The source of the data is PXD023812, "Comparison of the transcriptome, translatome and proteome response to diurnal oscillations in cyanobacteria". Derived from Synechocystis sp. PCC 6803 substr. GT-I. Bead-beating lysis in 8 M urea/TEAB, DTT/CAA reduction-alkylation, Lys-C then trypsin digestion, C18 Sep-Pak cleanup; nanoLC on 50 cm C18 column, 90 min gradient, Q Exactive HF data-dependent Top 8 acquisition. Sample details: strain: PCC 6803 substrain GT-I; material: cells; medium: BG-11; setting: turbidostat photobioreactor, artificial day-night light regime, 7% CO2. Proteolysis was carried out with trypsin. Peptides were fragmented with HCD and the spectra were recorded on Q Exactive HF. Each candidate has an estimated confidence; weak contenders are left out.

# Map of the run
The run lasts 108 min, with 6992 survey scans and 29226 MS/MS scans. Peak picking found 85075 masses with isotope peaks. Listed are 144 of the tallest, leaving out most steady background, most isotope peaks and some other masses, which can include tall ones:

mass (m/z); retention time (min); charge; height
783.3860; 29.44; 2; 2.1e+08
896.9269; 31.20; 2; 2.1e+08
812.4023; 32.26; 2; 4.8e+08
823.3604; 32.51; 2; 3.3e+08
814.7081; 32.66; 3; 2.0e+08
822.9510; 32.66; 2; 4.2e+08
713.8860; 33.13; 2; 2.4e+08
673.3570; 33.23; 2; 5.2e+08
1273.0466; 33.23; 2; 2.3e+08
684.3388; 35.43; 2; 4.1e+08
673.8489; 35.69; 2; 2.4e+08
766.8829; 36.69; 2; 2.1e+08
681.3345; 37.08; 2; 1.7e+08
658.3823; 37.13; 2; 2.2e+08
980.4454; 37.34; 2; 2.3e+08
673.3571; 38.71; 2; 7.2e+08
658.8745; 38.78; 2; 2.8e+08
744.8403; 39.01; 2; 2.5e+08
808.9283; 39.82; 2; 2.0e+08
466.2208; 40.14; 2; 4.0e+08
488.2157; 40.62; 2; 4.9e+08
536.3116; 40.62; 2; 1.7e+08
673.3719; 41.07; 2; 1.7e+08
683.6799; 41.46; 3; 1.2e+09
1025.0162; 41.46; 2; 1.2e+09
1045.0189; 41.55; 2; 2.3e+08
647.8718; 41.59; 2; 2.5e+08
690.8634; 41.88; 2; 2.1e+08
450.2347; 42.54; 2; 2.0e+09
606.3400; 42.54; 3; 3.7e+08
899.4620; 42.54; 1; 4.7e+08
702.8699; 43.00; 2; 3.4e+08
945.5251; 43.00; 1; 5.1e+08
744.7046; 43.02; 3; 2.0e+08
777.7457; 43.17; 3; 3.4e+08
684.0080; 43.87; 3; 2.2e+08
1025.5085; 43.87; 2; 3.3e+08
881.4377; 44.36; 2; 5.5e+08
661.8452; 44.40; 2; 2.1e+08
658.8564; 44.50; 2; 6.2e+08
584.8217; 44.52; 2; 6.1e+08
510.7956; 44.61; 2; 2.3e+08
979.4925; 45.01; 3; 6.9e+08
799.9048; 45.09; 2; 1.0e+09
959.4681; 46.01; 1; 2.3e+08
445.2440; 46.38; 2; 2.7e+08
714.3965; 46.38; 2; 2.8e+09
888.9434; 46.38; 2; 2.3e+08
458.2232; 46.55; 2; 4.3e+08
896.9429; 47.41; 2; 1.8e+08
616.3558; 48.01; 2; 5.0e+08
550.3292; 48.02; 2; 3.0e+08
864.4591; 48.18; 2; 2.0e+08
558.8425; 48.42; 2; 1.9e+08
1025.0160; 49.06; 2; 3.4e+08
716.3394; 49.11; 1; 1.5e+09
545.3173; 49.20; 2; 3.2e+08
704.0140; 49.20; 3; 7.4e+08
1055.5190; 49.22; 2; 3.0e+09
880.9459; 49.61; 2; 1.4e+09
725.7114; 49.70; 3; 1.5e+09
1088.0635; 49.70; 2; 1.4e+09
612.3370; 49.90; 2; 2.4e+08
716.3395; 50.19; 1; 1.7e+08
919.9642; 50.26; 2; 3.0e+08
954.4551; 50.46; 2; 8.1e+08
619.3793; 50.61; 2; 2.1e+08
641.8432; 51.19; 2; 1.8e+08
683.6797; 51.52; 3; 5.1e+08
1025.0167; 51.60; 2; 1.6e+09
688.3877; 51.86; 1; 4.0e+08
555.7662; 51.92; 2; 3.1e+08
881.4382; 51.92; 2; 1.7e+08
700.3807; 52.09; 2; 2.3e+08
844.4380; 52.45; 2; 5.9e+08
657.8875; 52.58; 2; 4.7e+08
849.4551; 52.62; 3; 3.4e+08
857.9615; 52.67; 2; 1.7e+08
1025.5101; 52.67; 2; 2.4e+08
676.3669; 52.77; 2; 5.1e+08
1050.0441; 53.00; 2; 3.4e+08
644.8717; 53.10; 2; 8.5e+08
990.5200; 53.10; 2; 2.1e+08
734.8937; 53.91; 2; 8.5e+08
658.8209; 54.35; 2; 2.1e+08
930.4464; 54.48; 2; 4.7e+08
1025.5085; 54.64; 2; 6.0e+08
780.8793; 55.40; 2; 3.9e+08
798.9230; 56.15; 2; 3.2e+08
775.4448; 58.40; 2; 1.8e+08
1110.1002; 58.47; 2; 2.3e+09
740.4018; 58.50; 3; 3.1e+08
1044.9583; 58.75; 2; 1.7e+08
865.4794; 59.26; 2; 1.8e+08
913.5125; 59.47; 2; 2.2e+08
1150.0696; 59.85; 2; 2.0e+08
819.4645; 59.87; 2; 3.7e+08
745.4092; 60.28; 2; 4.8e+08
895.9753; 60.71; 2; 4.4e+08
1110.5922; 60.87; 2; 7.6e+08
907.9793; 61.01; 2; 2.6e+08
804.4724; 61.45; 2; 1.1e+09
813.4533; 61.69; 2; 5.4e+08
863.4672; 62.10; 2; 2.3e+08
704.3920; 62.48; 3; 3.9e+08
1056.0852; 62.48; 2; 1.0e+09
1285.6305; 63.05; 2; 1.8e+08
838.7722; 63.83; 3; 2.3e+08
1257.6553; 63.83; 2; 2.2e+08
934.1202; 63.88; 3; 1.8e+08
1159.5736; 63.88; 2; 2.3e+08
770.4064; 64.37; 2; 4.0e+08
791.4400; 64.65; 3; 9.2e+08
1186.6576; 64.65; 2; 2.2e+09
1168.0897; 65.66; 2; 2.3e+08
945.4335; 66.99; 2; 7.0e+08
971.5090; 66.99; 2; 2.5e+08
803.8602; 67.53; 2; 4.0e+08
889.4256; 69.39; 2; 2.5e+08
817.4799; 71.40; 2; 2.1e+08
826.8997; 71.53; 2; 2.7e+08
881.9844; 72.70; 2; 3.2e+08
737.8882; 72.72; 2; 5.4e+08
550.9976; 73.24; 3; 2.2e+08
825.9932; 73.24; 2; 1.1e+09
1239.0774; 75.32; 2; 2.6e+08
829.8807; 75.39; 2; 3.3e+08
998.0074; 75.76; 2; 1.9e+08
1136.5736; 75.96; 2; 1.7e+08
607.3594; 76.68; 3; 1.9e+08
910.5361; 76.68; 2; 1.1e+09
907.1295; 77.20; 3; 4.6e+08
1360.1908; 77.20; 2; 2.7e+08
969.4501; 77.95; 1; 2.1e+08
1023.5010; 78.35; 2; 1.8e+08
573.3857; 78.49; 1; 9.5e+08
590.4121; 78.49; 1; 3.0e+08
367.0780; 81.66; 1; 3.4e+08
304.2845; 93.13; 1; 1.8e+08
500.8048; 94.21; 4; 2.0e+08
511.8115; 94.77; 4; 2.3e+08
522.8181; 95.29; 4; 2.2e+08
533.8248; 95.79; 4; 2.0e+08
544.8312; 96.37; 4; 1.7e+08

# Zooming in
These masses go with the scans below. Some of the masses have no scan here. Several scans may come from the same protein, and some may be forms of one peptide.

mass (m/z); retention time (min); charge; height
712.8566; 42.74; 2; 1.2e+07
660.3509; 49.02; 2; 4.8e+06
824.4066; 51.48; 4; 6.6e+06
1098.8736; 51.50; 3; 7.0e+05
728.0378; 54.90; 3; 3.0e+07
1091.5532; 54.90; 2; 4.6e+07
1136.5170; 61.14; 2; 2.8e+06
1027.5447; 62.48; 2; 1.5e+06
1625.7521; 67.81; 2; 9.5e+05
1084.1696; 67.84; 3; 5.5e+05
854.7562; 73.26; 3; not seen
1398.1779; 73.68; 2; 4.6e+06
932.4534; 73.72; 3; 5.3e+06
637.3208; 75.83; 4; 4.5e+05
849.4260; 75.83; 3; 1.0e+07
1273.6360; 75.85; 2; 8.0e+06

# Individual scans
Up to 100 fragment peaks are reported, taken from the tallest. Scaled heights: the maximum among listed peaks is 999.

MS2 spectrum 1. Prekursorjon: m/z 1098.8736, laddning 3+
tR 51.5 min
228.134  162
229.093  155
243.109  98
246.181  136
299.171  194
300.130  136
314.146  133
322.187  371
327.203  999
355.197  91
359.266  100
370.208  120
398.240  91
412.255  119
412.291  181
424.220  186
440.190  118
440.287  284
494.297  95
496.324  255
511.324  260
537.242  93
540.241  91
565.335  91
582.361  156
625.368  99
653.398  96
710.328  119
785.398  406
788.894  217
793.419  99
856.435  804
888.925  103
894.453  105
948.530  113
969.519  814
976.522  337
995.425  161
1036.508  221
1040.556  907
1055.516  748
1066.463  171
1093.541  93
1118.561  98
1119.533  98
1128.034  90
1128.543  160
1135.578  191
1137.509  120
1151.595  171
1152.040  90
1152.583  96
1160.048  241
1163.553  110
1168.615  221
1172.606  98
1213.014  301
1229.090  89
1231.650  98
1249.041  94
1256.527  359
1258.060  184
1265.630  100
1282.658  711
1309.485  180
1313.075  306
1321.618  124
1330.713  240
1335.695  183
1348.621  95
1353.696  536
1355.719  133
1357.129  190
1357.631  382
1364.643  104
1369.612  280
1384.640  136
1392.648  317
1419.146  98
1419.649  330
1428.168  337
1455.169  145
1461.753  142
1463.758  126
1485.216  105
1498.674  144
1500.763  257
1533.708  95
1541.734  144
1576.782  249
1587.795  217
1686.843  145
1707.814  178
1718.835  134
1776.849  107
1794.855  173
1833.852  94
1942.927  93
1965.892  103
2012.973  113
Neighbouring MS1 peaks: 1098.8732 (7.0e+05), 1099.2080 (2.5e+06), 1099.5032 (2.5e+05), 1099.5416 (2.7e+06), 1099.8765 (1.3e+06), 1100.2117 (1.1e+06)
Fragment ions: 246.181 [y2]; 359.266 [y3]; 496.324 [y4]; 625.368 [y5]; 785.398 [y6]; 856.435 [y7]; 969.519 [y8]; 1040.556 [y9]; 1168.615 [y10]; 1282.658 [y11]; 1353.696 [y12]; 1500.763 [y13]; 1587.795 [y14]; 1718.835 [y15]; 1833.852 [y16]; 1160.048 [y21++]; 1321.618 [y24++]; 1357.129 [y25++]; 1392.648 [y26++]; 1428.168 [y27++]; 1541.734 [y29++]; 327.203 [b3]; 440.287 [b4]; 511.324 [b5]; 582.361 [b6]; 653.398 [b7]; 976.522 [b10]; 1231.650 [b13]; 1330.713 [b14]; 1461.753 [b15]; 1576.782 [b16]; 788.894 [b16++]; 1707.814 [b17]; 1794.855 [b18]; 2012.973 [b20]; 1128.034 [b22++]; 1163.553 [b23++]; 1151.595 [y10-NH3]; 1265.630 [y11-NH3]; 1335.695 [y12-H2O]; 1348.621 [y25-NH3++]; 1419.649 [y27-NH3++]; 494.297 [b5-NH3]; 565.335 [b6-NH3]; 1776.849 [b18-H2O]; 888.925 [b18-H2O++]; 412.291 [a4]; 948.530 [a10]; 228.134 [internal NL]; 243.109 [internal NQ]; 299.171 [internal NLA]; 314.146 [internal ANQ]; 355.197 [internal PSAV]; 370.208 [internal NLAA]; 398.240 [internal VNLA]; 1128.543 [b22++ iso1]; 1357.631 [y25++ iso1]
Peptide: LVNLAAAEGHPSAVMDMSFANQALAC[Carbamidomethyl]EHLVK
Reliability: 0.99
Close rivals: none

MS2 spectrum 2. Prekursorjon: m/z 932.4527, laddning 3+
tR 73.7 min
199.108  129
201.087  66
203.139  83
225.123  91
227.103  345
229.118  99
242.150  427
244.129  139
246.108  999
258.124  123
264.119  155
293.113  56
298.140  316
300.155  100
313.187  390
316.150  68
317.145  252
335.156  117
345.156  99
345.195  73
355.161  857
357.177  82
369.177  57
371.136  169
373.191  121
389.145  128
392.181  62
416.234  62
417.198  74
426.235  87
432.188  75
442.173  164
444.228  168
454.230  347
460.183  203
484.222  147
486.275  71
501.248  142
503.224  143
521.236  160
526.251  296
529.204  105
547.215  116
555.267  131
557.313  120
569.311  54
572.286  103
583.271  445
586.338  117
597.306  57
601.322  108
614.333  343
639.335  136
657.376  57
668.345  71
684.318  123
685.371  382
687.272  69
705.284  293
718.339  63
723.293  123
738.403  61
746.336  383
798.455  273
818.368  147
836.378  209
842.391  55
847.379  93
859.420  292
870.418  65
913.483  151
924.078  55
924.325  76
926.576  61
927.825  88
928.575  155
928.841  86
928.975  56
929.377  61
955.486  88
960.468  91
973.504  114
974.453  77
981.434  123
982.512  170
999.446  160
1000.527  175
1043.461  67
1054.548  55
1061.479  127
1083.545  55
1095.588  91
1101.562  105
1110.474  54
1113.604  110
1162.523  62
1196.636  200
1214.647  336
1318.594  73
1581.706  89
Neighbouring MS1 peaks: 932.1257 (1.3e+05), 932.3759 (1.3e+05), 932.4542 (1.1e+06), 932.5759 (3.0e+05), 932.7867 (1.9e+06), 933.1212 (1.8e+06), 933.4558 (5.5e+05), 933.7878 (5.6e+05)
Fragment ions: 264.119 [y3]; 335.156 [y4]; 521.236 [y5]; 723.293 [y7]; 836.378 [y8]; 999.446 [y9]; 1581.706 [y14]; 242.150 [b2]; 313.187 [b3]; 444.228 [b4]; 501.248 [b5]; 614.333 [b6]; 685.371 [b7]; 798.455 [b8]; 913.483 [b9]; 1113.604 [b11]; 1214.647 [b12]; 246.108 [y3-H2O]; 317.145 [y4-H2O]; 503.224 [y5-H2O]; 705.284 [y7-H2O]; 818.368 [y8-H2O]; 981.434 [y9-H2O]; 1110.474 [y10-H2O]; 225.123 [b2-NH3]; 484.222 [b5-NH3]; 597.306 [b6-NH3]; 668.345 [b7-NH3]; 982.512 [b10-H2O]; 1095.588 [b11-H2O]; 1196.636 [b12-H2O]; 416.234 [a4]; 586.338 [a6]; 657.376 [a7]; 199.108 [internal TP]; 227.103 [internal PE]; 229.118 [internal ID]; 258.124 [internal WA]; 293.113 [internal EY]; 298.140 [internal IDS-H2O]; 300.155 [internal AID]; 316.150 [internal IDS]; 345.156 [internal SWA]; 355.161 [internal PEQ]; 357.177 [internal EQV]; 371.136 [internal N[Deamidated]SW-H2O]; 373.191 [internal AMGI]; 389.145 [internal N[Deamidated]SW]; 392.181 [internal VEY]; 417.198 [internal DSLT]; 432.188 [internal SWAS]; 454.230 [internal PEQV]; 460.183 [internal N[Deamidated]SWA]; 583.271 [internal PEQVE]; 746.336 [internal PEQVEY]
Peptide: LQAMGIAIDSLTPEQVEYIN[Deamidated]SWASGT
Reliability: 0.98
Close rivals: none

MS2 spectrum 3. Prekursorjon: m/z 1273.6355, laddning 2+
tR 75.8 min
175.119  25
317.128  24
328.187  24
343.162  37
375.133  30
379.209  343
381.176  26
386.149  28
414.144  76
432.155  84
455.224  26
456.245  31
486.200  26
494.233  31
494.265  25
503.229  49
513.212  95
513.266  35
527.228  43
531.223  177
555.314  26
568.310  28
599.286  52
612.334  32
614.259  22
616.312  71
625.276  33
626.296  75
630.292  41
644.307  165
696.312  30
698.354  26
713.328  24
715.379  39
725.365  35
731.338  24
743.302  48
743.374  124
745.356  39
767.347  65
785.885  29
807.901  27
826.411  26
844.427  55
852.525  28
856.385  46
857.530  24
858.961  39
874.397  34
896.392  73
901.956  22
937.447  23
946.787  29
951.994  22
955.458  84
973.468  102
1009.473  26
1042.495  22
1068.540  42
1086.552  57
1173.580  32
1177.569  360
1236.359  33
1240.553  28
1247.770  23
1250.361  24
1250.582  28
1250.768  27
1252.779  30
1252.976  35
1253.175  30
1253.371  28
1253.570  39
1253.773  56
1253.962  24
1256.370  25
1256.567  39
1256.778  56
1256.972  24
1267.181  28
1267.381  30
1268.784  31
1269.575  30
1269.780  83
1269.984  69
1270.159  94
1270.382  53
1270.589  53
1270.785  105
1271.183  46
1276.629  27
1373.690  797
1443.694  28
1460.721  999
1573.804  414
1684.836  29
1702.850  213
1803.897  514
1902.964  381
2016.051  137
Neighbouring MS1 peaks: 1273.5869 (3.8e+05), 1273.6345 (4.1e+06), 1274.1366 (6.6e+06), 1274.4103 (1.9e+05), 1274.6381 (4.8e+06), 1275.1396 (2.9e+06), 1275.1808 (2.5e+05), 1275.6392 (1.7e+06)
Fragment ions: 175.119 [y1]; 379.209 [y3]; 494.233 [y4]; 625.276 [y5]; 696.312 [y6]; 767.347 [y7]; 896.392 [y8]; 1009.473 [y9]; 1177.569 [y11]; 1276.629 [y12]; 1373.690 [y13]; 1460.721 [y14]; 1573.804 [y15]; 1702.850 [y16]; 1803.897 [y17]; 1902.964 [y18]; 951.994 [y18++]; 2016.051 [y19]; 317.128 [b4]; 432.155 [b5]; 531.223 [b6]; 644.307 [b7]; 743.374 [b8]; 844.427 [b9]; 973.468 [b10]; 1086.552 [b11]; 1173.580 [b12]; 1443.694 [y14-NH3]; 1684.836 [y16-H2O]; 414.144 [b5-H2O]; 513.212 [b6-H2O]; 626.296 [b7-H2O]; 725.365 [b8-H2O]; 826.411 [b9-H2O]; 955.458 [b10-H2O]; 1068.540 [b11-H2O]; 503.229 [a6]; 616.312 [a7]; 715.379 [a8]; 328.187 [internal DVI]; 343.162 [internal GADV]; 375.133 [internal MGAD]
Peptide: GMGADVIVTEISPVPAIEAAMDGFR
Reliability: 0.99
Close rivals: none

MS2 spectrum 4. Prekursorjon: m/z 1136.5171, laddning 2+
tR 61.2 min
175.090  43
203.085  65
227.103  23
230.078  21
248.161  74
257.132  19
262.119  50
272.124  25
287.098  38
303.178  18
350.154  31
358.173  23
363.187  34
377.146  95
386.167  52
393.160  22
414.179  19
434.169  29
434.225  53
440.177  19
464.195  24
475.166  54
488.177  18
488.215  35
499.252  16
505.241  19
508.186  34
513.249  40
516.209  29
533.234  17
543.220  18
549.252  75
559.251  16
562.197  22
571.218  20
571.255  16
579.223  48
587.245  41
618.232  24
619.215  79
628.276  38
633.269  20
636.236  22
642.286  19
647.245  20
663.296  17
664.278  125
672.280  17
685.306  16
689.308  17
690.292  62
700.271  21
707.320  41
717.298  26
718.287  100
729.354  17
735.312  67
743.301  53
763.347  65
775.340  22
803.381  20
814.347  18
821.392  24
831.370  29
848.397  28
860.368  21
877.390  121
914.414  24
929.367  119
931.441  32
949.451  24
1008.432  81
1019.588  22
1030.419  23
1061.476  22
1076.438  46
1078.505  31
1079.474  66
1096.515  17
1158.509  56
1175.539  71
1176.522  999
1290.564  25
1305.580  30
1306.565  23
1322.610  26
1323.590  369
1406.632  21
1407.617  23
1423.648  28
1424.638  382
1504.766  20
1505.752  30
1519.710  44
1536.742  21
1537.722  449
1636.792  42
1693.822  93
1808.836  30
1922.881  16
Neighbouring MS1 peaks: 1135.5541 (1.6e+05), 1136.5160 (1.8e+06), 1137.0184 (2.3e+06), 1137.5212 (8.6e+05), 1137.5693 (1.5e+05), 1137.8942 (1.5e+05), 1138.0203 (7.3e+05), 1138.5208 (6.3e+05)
Fragment ions: 248.161 [y2]; 363.187 [y3]; 434.225 [y4]; 549.252 [y5]; 664.278 [y6]; 763.347 [y7]; 877.390 [y8]; 1008.432 [y9]; 1079.474 [y10]; 1176.522 [y11]; 1323.590 [y12]; 1424.638 [y13]; 1537.722 [y14]; 1636.792 [y15]; 1693.822 [y16]; 1808.836 [y17]; 1922.881 [y18]; 203.085 [b2]; 350.154 [b3]; 464.195 [b4]; 579.223 [b5]; 735.312 [b7]; 848.397 [b8]; 949.451 [b9]; 1096.515 [b10]; 860.368 [y8-NH3]; 1158.509 [y11-H2O]; 1305.580 [y12-H2O]; 1306.565 [y12-NH3]; 1406.632 [y13-H2O]; 1407.617 [y13-NH3]; 1519.710 [y14-H2O]; 562.197 [b5-NH3]; 618.232 [b6-H2O]; 619.215 [b6-NH3]; 717.298 [b7-H2O]; 718.287 [b7-NH3]; 831.370 [b8-NH3]; 931.441 [b9-H2O]; 1078.505 [b10-H2O]; 175.090 [a2]; 707.320 [a7]; 230.078 [internal ND]; 262.119 [internal FN]; 272.124 [internal DGV]; 287.098 [internal NDG]; 377.146 [internal FND]; 386.167 [internal NDGV]; 393.160 [internal MFN]; 414.179 [internal PAMN]; 434.169 [internal FNDG]; 508.186 [internal MFND]; 513.249 [internal PAMNV]; 628.276 [internal PAMNVN[Deamidated]]
Peptide: AMFNDGVLTFPAMNVN[Deamidated]DADTK
Reliability: 0.99
Close rivals: none

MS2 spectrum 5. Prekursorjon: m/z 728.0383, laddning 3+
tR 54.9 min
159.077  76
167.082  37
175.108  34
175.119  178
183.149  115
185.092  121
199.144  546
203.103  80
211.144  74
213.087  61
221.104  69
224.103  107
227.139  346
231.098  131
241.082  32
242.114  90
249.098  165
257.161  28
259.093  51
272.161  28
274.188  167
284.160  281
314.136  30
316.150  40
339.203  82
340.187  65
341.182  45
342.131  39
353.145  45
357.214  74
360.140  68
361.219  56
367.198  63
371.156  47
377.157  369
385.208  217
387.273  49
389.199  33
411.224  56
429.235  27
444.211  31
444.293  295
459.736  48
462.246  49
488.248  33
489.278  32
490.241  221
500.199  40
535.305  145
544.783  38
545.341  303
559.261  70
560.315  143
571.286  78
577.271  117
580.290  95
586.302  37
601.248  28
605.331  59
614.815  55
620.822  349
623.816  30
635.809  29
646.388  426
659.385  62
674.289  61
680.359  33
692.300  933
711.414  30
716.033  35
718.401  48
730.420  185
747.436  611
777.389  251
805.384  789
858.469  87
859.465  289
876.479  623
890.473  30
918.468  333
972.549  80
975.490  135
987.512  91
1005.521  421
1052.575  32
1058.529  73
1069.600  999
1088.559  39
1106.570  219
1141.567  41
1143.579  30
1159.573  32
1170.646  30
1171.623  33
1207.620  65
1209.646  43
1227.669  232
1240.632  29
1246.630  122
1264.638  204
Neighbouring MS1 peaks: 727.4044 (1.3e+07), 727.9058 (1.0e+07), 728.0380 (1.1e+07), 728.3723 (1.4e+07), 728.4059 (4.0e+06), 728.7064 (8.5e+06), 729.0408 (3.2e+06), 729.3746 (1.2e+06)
Fragment ions: 175.119 [y1]; 274.188 [y2]; 387.273 [y3]; 444.293 [y4]; 545.341 [y5]; 646.388 [y6]; 747.436 [y7]; 876.479 [y8]; 1005.521 [y9]; 1106.570 [y10]; 1207.620 [y11]; 1264.638 [y12]; 249.098 [b2]; 377.157 [b3]; 490.241 [b4]; 577.271 [b5]; 692.300 [b6]; 805.384 [b7]; 918.468 [b8]; 459.736 [b8++]; 975.490 [b9]; 488.248 [b9++]; 257.161 [y2-NH3]; 858.469 [y8-H2O]; 987.512 [y9-H2O]; 1088.559 [y10-H2O]; 544.783 [y10-H2O++]; 1246.630 [y12-H2O]; 623.816 [y12-H2O++]; 680.359 [y13-H2O++]; 559.261 [b5-H2O]; 674.289 [b6-H2O]; 1058.529 [b10-H2O]; 1159.573 [b11-H2O]; 580.290 [b11-H2O++]; 221.104 [a2]; 462.246 [a4]; 777.389 [a7]; 890.473 [a8]; 159.077 [internal GT]; 175.108 [internal TT-CO]; 185.092 [internal TT-H2O]; 203.103 [internal TT]; 213.087 [internal TE-H2O]; 231.098 [internal TE]; 241.082 [internal EE-H2O]; 259.093 [internal EE]; 272.161 [internal IGT]; 316.150 [internal LSD]; 342.131 [internal TEE-H2O]; 360.140 [internal TEE]; 429.235 [internal LSDI]; 444.211 [internal QLSD]
Peptide: [Gln->pyro-Glu]-QHQLSDIIGTTEETTTGIVR
Reliability: 0.99
Close rivals: none

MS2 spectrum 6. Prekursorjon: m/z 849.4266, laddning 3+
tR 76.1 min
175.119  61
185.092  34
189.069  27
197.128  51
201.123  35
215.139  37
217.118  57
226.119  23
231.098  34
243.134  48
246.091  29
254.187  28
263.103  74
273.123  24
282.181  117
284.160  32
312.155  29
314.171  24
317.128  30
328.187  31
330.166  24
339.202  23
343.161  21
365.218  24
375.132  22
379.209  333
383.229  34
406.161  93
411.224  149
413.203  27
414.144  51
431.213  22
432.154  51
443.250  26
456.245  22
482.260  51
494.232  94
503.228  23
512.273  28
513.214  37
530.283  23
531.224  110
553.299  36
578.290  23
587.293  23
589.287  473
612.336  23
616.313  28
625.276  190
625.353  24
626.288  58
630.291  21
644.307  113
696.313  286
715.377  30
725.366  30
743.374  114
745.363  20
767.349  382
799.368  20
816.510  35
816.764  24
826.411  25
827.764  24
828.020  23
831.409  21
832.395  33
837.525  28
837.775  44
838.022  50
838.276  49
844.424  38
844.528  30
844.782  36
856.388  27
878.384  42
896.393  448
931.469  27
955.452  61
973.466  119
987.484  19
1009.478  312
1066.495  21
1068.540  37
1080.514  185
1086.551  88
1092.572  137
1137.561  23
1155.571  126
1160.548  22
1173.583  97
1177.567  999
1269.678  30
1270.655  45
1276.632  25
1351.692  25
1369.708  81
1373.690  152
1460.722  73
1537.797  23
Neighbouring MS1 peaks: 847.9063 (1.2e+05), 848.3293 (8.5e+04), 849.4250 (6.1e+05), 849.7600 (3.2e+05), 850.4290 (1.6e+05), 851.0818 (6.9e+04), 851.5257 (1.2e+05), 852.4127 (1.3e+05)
The same neutral mass as scan 3, in a different charge state and at about the same time. Recurring here: scan 3's y6, y7, y8, y9, y11, y12, y13 and y14.
Fragment ions: 175.119 [y1]; 379.209 [y3]; 494.232 [y4]; 625.276 [y5]; 696.313 [y6]; 767.349 [y7]; 896.393 [y8]; 1009.478 [y9]; 1080.514 [y10]; 1177.567 [y11]; 589.287 [y11++]; 1276.632 [y12]; 1373.690 [y13]; 1460.722 [y14]; 189.069 [b2]; 246.091 [b3]; 317.128 [b4]; 432.154 [b5]; 531.224 [b6]; 644.307 [b7]; 743.374 [b8]; 844.424 [b9]; 973.466 [b10]; 1086.551 [b11]; 1173.583 [b12]; 1369.708 [b14]; 1537.797 [b16]; 878.384 [y8-H2O]; 1160.548 [y11-NH3]; 414.144 [b5-H2O]; 513.214 [b6-H2O]; 725.366 [b8-H2O]; 826.411 [b9-H2O]; 955.452 [b10-H2O]; 1068.540 [b11-H2O]; 1155.571 [b12-H2O]; 1351.692 [b14-H2O]; 503.228 [a6]; 616.313 [a7]; 715.377 [a8]; 185.092 [internal SP]; 197.128 [internal PV]; 201.123 [internal VT]; 215.139 [internal EI-CO]; 231.098 [internal TE]; 243.134 [internal EI]; 282.181 [internal PAI]; 284.160 [internal SPV]; 312.155 [internal VTE-H2O]; 314.171 [internal AIE]; 328.187 [internal DVI]; 330.166 [internal VTE]; 343.161 [internal GADV]; 365.218 [internal PVPA]; 375.132 [internal MGAD]; 411.224 [internal PAIE]; 431.213 [internal TEIS]; 443.250 [internal IVTE]; 482.260 [internal PAIEA]; 553.299 [internal PAIEAA]
Peptide: GMGADVIVTEISPVPAIEAAMDGFR
Reliability: 0.99
Close rivals: none

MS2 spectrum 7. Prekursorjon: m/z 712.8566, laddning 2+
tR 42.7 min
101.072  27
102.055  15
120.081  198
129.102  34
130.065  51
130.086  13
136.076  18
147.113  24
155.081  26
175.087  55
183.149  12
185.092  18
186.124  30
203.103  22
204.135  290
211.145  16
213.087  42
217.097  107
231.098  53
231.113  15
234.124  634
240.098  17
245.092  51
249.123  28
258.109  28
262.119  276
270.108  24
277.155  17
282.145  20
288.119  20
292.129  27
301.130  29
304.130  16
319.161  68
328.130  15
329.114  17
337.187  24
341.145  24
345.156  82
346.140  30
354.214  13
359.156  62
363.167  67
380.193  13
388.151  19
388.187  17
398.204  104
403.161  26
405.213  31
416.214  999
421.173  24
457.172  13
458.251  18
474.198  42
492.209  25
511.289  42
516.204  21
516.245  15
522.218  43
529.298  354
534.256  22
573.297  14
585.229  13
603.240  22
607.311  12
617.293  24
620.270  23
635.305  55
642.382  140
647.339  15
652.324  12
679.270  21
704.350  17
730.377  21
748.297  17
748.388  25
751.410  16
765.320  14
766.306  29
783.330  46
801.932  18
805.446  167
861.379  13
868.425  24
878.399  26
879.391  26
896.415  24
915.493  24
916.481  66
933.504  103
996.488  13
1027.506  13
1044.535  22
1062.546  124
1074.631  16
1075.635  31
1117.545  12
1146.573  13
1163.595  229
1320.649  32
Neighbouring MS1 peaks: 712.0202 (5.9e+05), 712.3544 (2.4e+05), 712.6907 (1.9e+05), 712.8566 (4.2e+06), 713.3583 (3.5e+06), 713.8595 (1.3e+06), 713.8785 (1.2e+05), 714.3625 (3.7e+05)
Fragment ions: 147.113 [y1]; 204.135 [y2]; 319.161 [y3]; 416.214 [y4]; 529.298 [y5]; 642.382 [y6]; 805.446 [y7]; 933.504 [y8]; 1062.546 [y9]; 1163.595 [y10]; 262.119 [b2]; 363.167 [b3]; 492.209 [b4]; 620.270 [b5]; 783.330 [b6]; 896.415 [b7]; 129.102 [y1-H2O]; 130.086 [y1-NH3]; 186.124 [y2-H2O]; 398.204 [y4-H2O]; 916.481 [y8-NH3]; 1044.535 [y9-H2O]; 1146.573 [y10-NH3]; 573.297 [y10-H2O++]; 245.092 [b2-NH3]; 345.156 [b3-H2O]; 346.140 [b3-NH3]; 474.198 [b4-H2O]; 603.240 [b5-NH3]; 765.320 [b6-H2O]; 766.306 [b6-NH3]; 878.399 [b7-H2O]; 879.391 [b7-NH3]; 234.124 [a2]; 868.425 [a7]; 704.350 [prec-NH3++]; 183.149 [internal LP-CO]; 185.092 [internal PN[Deamidated]-CO]; 203.103 [internal TE-CO]; 211.145 [internal LP]; 213.087 [internal PN[Deamidated]]; 231.098 [internal TE]; 231.113 [internal FT-H2O]; 240.098 [internal EQ-H2O]; 249.123 [internal FT]; 258.109 [internal EQ]; 270.108 [internal PN[Deamidated]G]; 277.155 [internal YI]; 292.129 [internal QY]; 341.145 [internal TEQ-H2O]; 359.156 [internal TEQ]; 403.161 [internal EQY-H2O]; 405.213 [internal QYI]; 421.173 [internal EQY]; 522.218 [internal TEQY]; 534.256 [internal EQYI]; 101.072 [imm(Q)]; 102.055 [imm(E)]; 120.081 [imm(F)]; 136.076 [imm(Y)]
Peptide: NFTEQYILPN[Deamidated]GK
Reliability: 0.99
Close rivals: none

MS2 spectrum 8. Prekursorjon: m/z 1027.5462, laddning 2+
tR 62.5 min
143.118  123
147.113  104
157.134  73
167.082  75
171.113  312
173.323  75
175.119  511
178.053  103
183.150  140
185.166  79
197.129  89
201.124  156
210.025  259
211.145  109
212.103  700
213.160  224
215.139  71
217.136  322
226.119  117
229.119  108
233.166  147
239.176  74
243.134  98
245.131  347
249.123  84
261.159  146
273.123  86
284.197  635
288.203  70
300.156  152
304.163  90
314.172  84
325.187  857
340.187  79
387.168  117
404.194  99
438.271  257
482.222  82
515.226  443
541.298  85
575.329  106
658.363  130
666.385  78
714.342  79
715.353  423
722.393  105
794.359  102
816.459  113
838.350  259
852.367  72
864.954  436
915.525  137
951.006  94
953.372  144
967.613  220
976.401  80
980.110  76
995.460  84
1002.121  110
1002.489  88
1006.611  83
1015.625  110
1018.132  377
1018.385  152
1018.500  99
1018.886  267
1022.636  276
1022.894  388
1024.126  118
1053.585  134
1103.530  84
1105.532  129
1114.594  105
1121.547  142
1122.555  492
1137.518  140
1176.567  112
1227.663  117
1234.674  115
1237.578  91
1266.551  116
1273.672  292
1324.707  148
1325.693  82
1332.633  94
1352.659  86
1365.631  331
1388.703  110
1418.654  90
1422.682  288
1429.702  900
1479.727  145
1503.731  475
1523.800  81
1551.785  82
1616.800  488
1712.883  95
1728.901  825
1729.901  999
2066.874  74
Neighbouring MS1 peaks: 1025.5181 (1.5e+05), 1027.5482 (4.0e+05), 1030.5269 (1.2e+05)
Fragment ions: 175.119 [y1]; 304.163 [y2]; 816.459 [y7]; 915.525 [y8]; 1273.672 [y12]; 1388.703 [y13]; 1503.731 [y14]; 1729.901 [y16]; 212.103 [b2]; 325.187 [b3]; 438.271 [b4]; 666.385 [b6]; 1523.800 [b15]; 1712.883 [y16-NH3]; 1121.547 [b11-H2O]; 314.172 [internal DVV]
Peptide: PNIIIDDGSDVVATLVQER
Reliability: 0.99
Close rivals: none

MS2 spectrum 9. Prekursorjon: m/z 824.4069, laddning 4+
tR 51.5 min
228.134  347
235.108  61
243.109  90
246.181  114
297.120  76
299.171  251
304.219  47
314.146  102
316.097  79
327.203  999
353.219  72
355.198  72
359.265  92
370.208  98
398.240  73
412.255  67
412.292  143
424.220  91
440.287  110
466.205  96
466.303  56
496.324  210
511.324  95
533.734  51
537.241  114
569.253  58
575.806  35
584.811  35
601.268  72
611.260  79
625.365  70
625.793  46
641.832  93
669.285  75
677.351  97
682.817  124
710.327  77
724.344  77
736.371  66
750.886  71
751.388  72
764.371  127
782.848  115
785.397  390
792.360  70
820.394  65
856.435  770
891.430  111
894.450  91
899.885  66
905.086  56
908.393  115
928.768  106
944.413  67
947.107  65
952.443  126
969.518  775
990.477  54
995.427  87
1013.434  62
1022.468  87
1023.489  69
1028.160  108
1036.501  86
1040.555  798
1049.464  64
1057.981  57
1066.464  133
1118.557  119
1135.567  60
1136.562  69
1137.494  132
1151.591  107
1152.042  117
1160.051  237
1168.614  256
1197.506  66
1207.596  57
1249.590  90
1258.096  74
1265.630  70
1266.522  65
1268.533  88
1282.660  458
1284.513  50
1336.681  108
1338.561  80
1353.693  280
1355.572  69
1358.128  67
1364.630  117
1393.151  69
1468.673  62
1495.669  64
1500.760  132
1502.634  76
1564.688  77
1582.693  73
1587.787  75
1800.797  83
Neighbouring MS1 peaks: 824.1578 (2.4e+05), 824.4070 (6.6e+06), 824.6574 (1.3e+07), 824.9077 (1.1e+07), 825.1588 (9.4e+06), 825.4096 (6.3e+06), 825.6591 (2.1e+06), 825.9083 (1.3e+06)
Same neutral mass as scan 1, at another charge and at about the same time. The peaks in common include that scan's y8, y9, y10, y11, y12, y13, y14 and y21++.
Fragment ions: 246.181 [y2]; 359.265 [y3]; 496.324 [y4]; 625.365 [y5]; 785.397 [y6]; 856.435 [y7]; 969.518 [y8]; 1040.555 [y9]; 1168.614 [y10]; 584.811 [y10++]; 1282.660 [y11]; 641.832 [y11++]; 1353.693 [y12]; 677.351 [y12++]; 1500.760 [y13]; 750.886 [y13++]; 1587.787 [y14]; 1160.051 [y21++]; 905.086 [y25+++]; 928.768 [y26+++]; 952.443 [y27+++]; 1028.160 [y29+++]; 327.203 [b3]; 440.287 [b4]; 511.324 [b5]; 1468.673 [b28++]; 1151.591 [y10-NH3]; 575.806 [y10-H2O++]; 1265.630 [y11-NH3]; 1023.489 [y18-H2O++]; 412.292 [a4]; 228.134 [internal NL]; 235.108 [internal SF]; 243.109 [internal NQ]; 299.171 [internal NLA]; 314.146 [internal ANQ]; 355.198 [internal PSAV]; 370.208 [internal NLAA]; 398.240 [internal VNLA]; 601.268 [internal PSAVMD]; 751.388 [y13++ iso1]
Peptide: LVNLAAAEGHPSAVMDMSFANQALAC[Carbamidomethyl]EHLVK
Reliability: 0.99
Close rivals: none

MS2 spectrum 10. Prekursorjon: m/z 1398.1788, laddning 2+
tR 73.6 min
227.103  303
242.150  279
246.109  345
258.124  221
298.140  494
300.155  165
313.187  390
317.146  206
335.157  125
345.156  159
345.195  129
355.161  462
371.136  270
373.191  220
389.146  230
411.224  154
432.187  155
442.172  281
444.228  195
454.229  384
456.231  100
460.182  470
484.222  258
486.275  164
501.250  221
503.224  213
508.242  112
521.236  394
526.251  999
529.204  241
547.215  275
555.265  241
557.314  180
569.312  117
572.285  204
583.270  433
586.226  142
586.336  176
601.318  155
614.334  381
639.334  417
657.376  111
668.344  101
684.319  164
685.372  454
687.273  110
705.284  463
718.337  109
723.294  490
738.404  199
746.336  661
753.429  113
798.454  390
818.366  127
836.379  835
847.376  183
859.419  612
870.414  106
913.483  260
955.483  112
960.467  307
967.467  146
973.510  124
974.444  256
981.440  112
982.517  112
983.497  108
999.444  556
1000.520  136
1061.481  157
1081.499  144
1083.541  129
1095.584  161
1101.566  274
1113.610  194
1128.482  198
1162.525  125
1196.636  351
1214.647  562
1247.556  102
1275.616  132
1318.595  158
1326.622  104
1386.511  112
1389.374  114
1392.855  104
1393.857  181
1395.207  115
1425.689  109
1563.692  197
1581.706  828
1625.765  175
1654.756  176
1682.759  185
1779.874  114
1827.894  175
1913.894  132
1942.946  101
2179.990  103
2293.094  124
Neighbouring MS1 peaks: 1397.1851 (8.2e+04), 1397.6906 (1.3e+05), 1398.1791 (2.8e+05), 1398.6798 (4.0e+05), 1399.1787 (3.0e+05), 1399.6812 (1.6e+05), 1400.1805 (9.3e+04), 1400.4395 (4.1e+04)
The same neutral mass as scan 2, in a different charge state and at about the same time. Shared peaks include scan 2's b9, b12, y4, y5, y7, y8, y9 and y14.
Fragment ions: 335.157 [y4]; 521.236 [y5]; 723.294 [y7]; 836.379 [y8]; 999.444 [y9]; 1128.482 [y10]; 1581.706 [y14]; 1682.759 [y15]; 242.150 [b2]; 313.187 [b3]; 444.228 [b4]; 501.250 [b5]; 614.334 [b6]; 685.372 [b7]; 798.454 [b8]; 913.483 [b9]; 1000.520 [b10]; 1214.647 [b12]; 246.109 [y3-H2O]; 317.146 [y4-H2O]; 503.224 [y5-H2O]; 705.284 [y7-H2O]; 818.366 [y8-H2O]; 981.440 [y9-H2O]; 1563.692 [y14-H2O]; 484.222 [b5-NH3]; 668.344 [b7-NH3]; 983.497 [b10-NH3]; 1095.584 [b11-H2O]; 1196.636 [b12-H2O]; 1779.874 [b17-NH3]; 1942.946 [b18-NH3]; 586.336 [a6]; 657.376 [a7]; 227.103 [internal PE]; 258.124 [internal WA]; 300.155 [internal AID]; 345.156 [internal SWA]; 355.161 [internal PEQ]; 371.136 [internal N[Deamidated]SW-H2O]; 373.191 [internal AMGI]; 389.146 [internal N[Deamidated]SW]; 432.187 [internal SWAS]; 454.229 [internal PEQV]; 460.182 [internal N[Deamidated]SWA]; 583.270 [internal PEQVE]; 746.336 [internal PEQVEY]
Peptide: LQAMGIAIDSLTPEQVEYIN[Deamidated]SWASGT
Reliability: 0.98
Close rivals: none

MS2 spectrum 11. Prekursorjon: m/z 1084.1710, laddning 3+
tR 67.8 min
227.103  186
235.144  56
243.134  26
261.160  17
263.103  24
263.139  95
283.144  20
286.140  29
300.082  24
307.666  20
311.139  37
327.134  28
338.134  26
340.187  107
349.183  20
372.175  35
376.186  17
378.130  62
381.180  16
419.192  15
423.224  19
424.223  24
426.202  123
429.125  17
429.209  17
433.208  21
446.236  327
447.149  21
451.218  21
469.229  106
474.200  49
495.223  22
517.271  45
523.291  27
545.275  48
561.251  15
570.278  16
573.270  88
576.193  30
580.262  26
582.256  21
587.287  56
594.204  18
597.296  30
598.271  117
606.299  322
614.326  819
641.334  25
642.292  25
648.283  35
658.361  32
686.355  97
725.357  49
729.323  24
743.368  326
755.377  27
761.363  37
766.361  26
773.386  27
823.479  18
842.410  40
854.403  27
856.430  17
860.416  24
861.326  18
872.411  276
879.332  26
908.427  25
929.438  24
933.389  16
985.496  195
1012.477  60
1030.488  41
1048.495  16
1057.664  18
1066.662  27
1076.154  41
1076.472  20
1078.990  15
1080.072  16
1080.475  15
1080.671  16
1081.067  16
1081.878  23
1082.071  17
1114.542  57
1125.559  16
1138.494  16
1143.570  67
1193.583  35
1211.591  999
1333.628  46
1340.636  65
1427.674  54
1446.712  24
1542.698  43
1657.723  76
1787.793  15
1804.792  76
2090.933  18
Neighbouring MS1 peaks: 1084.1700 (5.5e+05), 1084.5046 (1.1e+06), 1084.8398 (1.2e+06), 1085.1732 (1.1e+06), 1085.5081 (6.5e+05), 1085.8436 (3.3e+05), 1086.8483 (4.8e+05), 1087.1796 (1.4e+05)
Fragment ions: 349.183 [y3]; 446.236 [y4]; 517.271 [y5]; 614.326 [y6]; 307.666 [y6++]; 743.368 [y7]; 872.411 [y8]; 985.496 [y9]; 1114.542 [y10]; 1211.591 [y11]; 606.299 [y11++]; 1340.636 [y12]; 1427.674 [y13]; 1542.698 [y14]; 1657.723 [y15]; 1804.792 [y16]; 263.139 [b2]; 426.202 [b3]; 573.270 [b4]; 686.355 [b5]; 773.386 [b6]; 860.416 [b7]; 1048.495 [b9]; 1333.628 [b12]; 1446.712 [b13]; 429.209 [y4-NH3]; 597.296 [y6-NH3]; 725.357 [y7-H2O]; 854.403 [y8-H2O]; 1193.583 [y11-H2O]; 755.377 [b6-H2O]; 842.410 [b7-H2O]; 929.438 [b8-H2O]; 1030.488 [b9-H2O]; 1143.570 [b10-H2O]; 235.144 [a2]; 545.275 [a4]; 658.361 [a5]; 227.103 [internal EP]; 243.134 [internal EL]; 261.160 [internal FI]; 263.103 [internal FD]; 283.144 [internal YF-CO]; 286.140 [internal LGD]; 311.139 [internal YF]; 327.134 [internal YY]; 340.187 [internal PEL]; 372.175 [internal ELE]; 376.186 [internal DIF]; 378.130 [internal FDD]; 424.223 [internal YFI]; 433.208 [internal GDIF]; 469.229 [internal EPEL]; 474.200 [internal YYF]; 587.287 [internal YYFI]; 598.271 [internal PELEE]
Peptide: VYYFISSSTLGDIFDDSEPELEEPAPSSR
Reliability: 0.99
Close rivals: none

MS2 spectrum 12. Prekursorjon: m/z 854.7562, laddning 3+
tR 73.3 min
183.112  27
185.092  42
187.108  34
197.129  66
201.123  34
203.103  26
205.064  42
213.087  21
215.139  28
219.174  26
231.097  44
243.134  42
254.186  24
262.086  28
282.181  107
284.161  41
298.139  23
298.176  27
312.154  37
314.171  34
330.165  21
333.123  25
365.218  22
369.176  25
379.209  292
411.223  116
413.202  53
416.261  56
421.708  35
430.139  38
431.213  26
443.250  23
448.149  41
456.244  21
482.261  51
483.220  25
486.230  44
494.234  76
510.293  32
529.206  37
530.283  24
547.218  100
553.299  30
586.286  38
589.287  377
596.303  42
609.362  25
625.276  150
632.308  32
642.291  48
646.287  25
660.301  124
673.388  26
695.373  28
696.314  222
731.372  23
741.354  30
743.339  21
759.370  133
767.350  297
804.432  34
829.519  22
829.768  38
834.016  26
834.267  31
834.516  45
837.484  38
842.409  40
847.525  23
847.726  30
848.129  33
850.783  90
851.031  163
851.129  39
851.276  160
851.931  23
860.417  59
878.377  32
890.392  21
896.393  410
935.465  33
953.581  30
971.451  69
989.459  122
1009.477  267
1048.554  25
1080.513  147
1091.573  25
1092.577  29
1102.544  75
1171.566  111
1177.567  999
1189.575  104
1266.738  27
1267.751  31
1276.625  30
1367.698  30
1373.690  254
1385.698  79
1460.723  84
Compared with scan 6, the neutral mass is about 15.99 Da heavier. Recurring here: that scan's y8, y9, y10, y11, y11++, y12, y13 and y14. Shifted by that mass: scan 6's b2 to 205.064, b3 to 262.086, b4 to 333.123, b5 to 448.149, b6 to 547.218.
Fragment ions: 379.209 [y3]; 494.234 [y4]; 625.276 [y5]; 696.314 [y6]; 767.350 [y7]; 896.393 [y8]; 1009.477 [y9]; 1080.513 [y10]; 1177.567 [y11]; 589.287 [y11++]; 1276.625 [y12]; 1373.690 [y13]; 1460.723 [y14]; 851.931 [y16++]; 205.064 [b2]; 262.086 [b3]; 333.123 [b4]; 448.149 [b5]; 547.218 [b6]; 660.301 [b7]; 759.370 [b8]; 860.417 [b9]; 989.459 [b10]; 1102.544 [b11]; 1189.575 [b12]; 1385.698 [b14]; 878.377 [y8-H2O]; 430.139 [b5-H2O]; 483.220 [b6-CH4SO]; 529.206 [b6-H2O]; 596.303 [b7-CH4SO]; 642.291 [b7-H2O]; 695.373 [b8-CH4SO]; 741.354 [b8-H2O]; 842.409 [b9-H2O]; 971.451 [b10-H2O]; 1171.566 [b12-H2O]; 1367.698 [b14-H2O]; 632.308 [a7]; 731.372 [a8]; 183.112 [internal VT-H2O]; 185.092 [internal SP]; 197.129 [internal PV]; 201.123 [internal VT]; 203.103 [internal TE-CO]; 213.087 [internal TE-H2O]; 215.139 [internal EI-CO]; 231.097 [internal TE]; 243.134 [internal EI]; 282.181 [internal PAI]; 284.161 [internal SPV]; 298.176 [internal ISP]; 312.154 [internal VTE-H2O]; 314.171 [internal AIE]; 330.165 [internal VTE]; 365.218 [internal PVPA]; 411.223 [internal PAIE]; 431.213 [internal TEIS]; 443.250 [internal IVTE]; 482.261 [internal PAIEA]; 553.299 [internal PAIEAA]
Peptide: GM[Oxidation]GADVIVTEISPVPAIEAAMDGFR
Reliability: 0.99
Close rivals: none

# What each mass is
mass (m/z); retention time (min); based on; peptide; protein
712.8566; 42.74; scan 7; NFTEQYILPN[Deamidated]GK; ahcY
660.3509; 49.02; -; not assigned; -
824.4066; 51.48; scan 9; LVNLAAAEGHPSAVMDMSFANQALAC[Carbamidomethyl]EHLVK; ahcY
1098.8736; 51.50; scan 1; LVNLAAAEGHPSAVMDMSFANQALAC[Carbamidomethyl]EHLVK; ahcY
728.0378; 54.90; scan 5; [Gln->pyro-Glu]-QHQLSDIIGTTEETTTGIVR; ahcY
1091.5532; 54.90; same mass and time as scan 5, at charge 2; [Gln->pyro-Glu]-QHQLSDIIGTTEETTTGIVR; ahcY
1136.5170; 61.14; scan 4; AMFNDGVLTFPAMNVN[Deamidated]DADTK; ahcY
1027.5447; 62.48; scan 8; PNIIIDDGSDVVATLVQER; ahcY
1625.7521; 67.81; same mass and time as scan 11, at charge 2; VYYFISSSTLGDIFDDSEPELEEPAPSSR; Slr0637 protein (Q55715)
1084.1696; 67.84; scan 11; VYYFISSSTLGDIFDDSEPELEEPAPSSR; Slr0637 protein (Q55715)
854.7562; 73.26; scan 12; GM[Oxidation]GADVIVTEISPVPAIEAAMDGFR; ahcY
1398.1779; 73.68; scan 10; LQAMGIAIDSLTPEQVEYIN[Deamidated]SWASGT; ahcY
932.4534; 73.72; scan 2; LQAMGIAIDSLTPEQVEYIN[Deamidated]SWASGT; ahcY
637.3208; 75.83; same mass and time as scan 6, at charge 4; GMGADVIVTEISPVPAIEAAMDGFR; ahcY
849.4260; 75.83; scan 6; GMGADVIVTEISPVPAIEAAMDGFR; ahcY
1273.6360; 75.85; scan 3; GMGADVIVTEISPVPAIEAAMDGFR; ahcY

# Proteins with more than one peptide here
- Scans 1, 2, 3, 4, 5, 6, 7, 8, 9, 10 and 12: 7 peptides of Adenosylhomocysteinase (ahcY, P74008). These scans cover residues 126-164, 167-187, 235-259, 324-335, 345-375 and 400-425 of its 425 residues.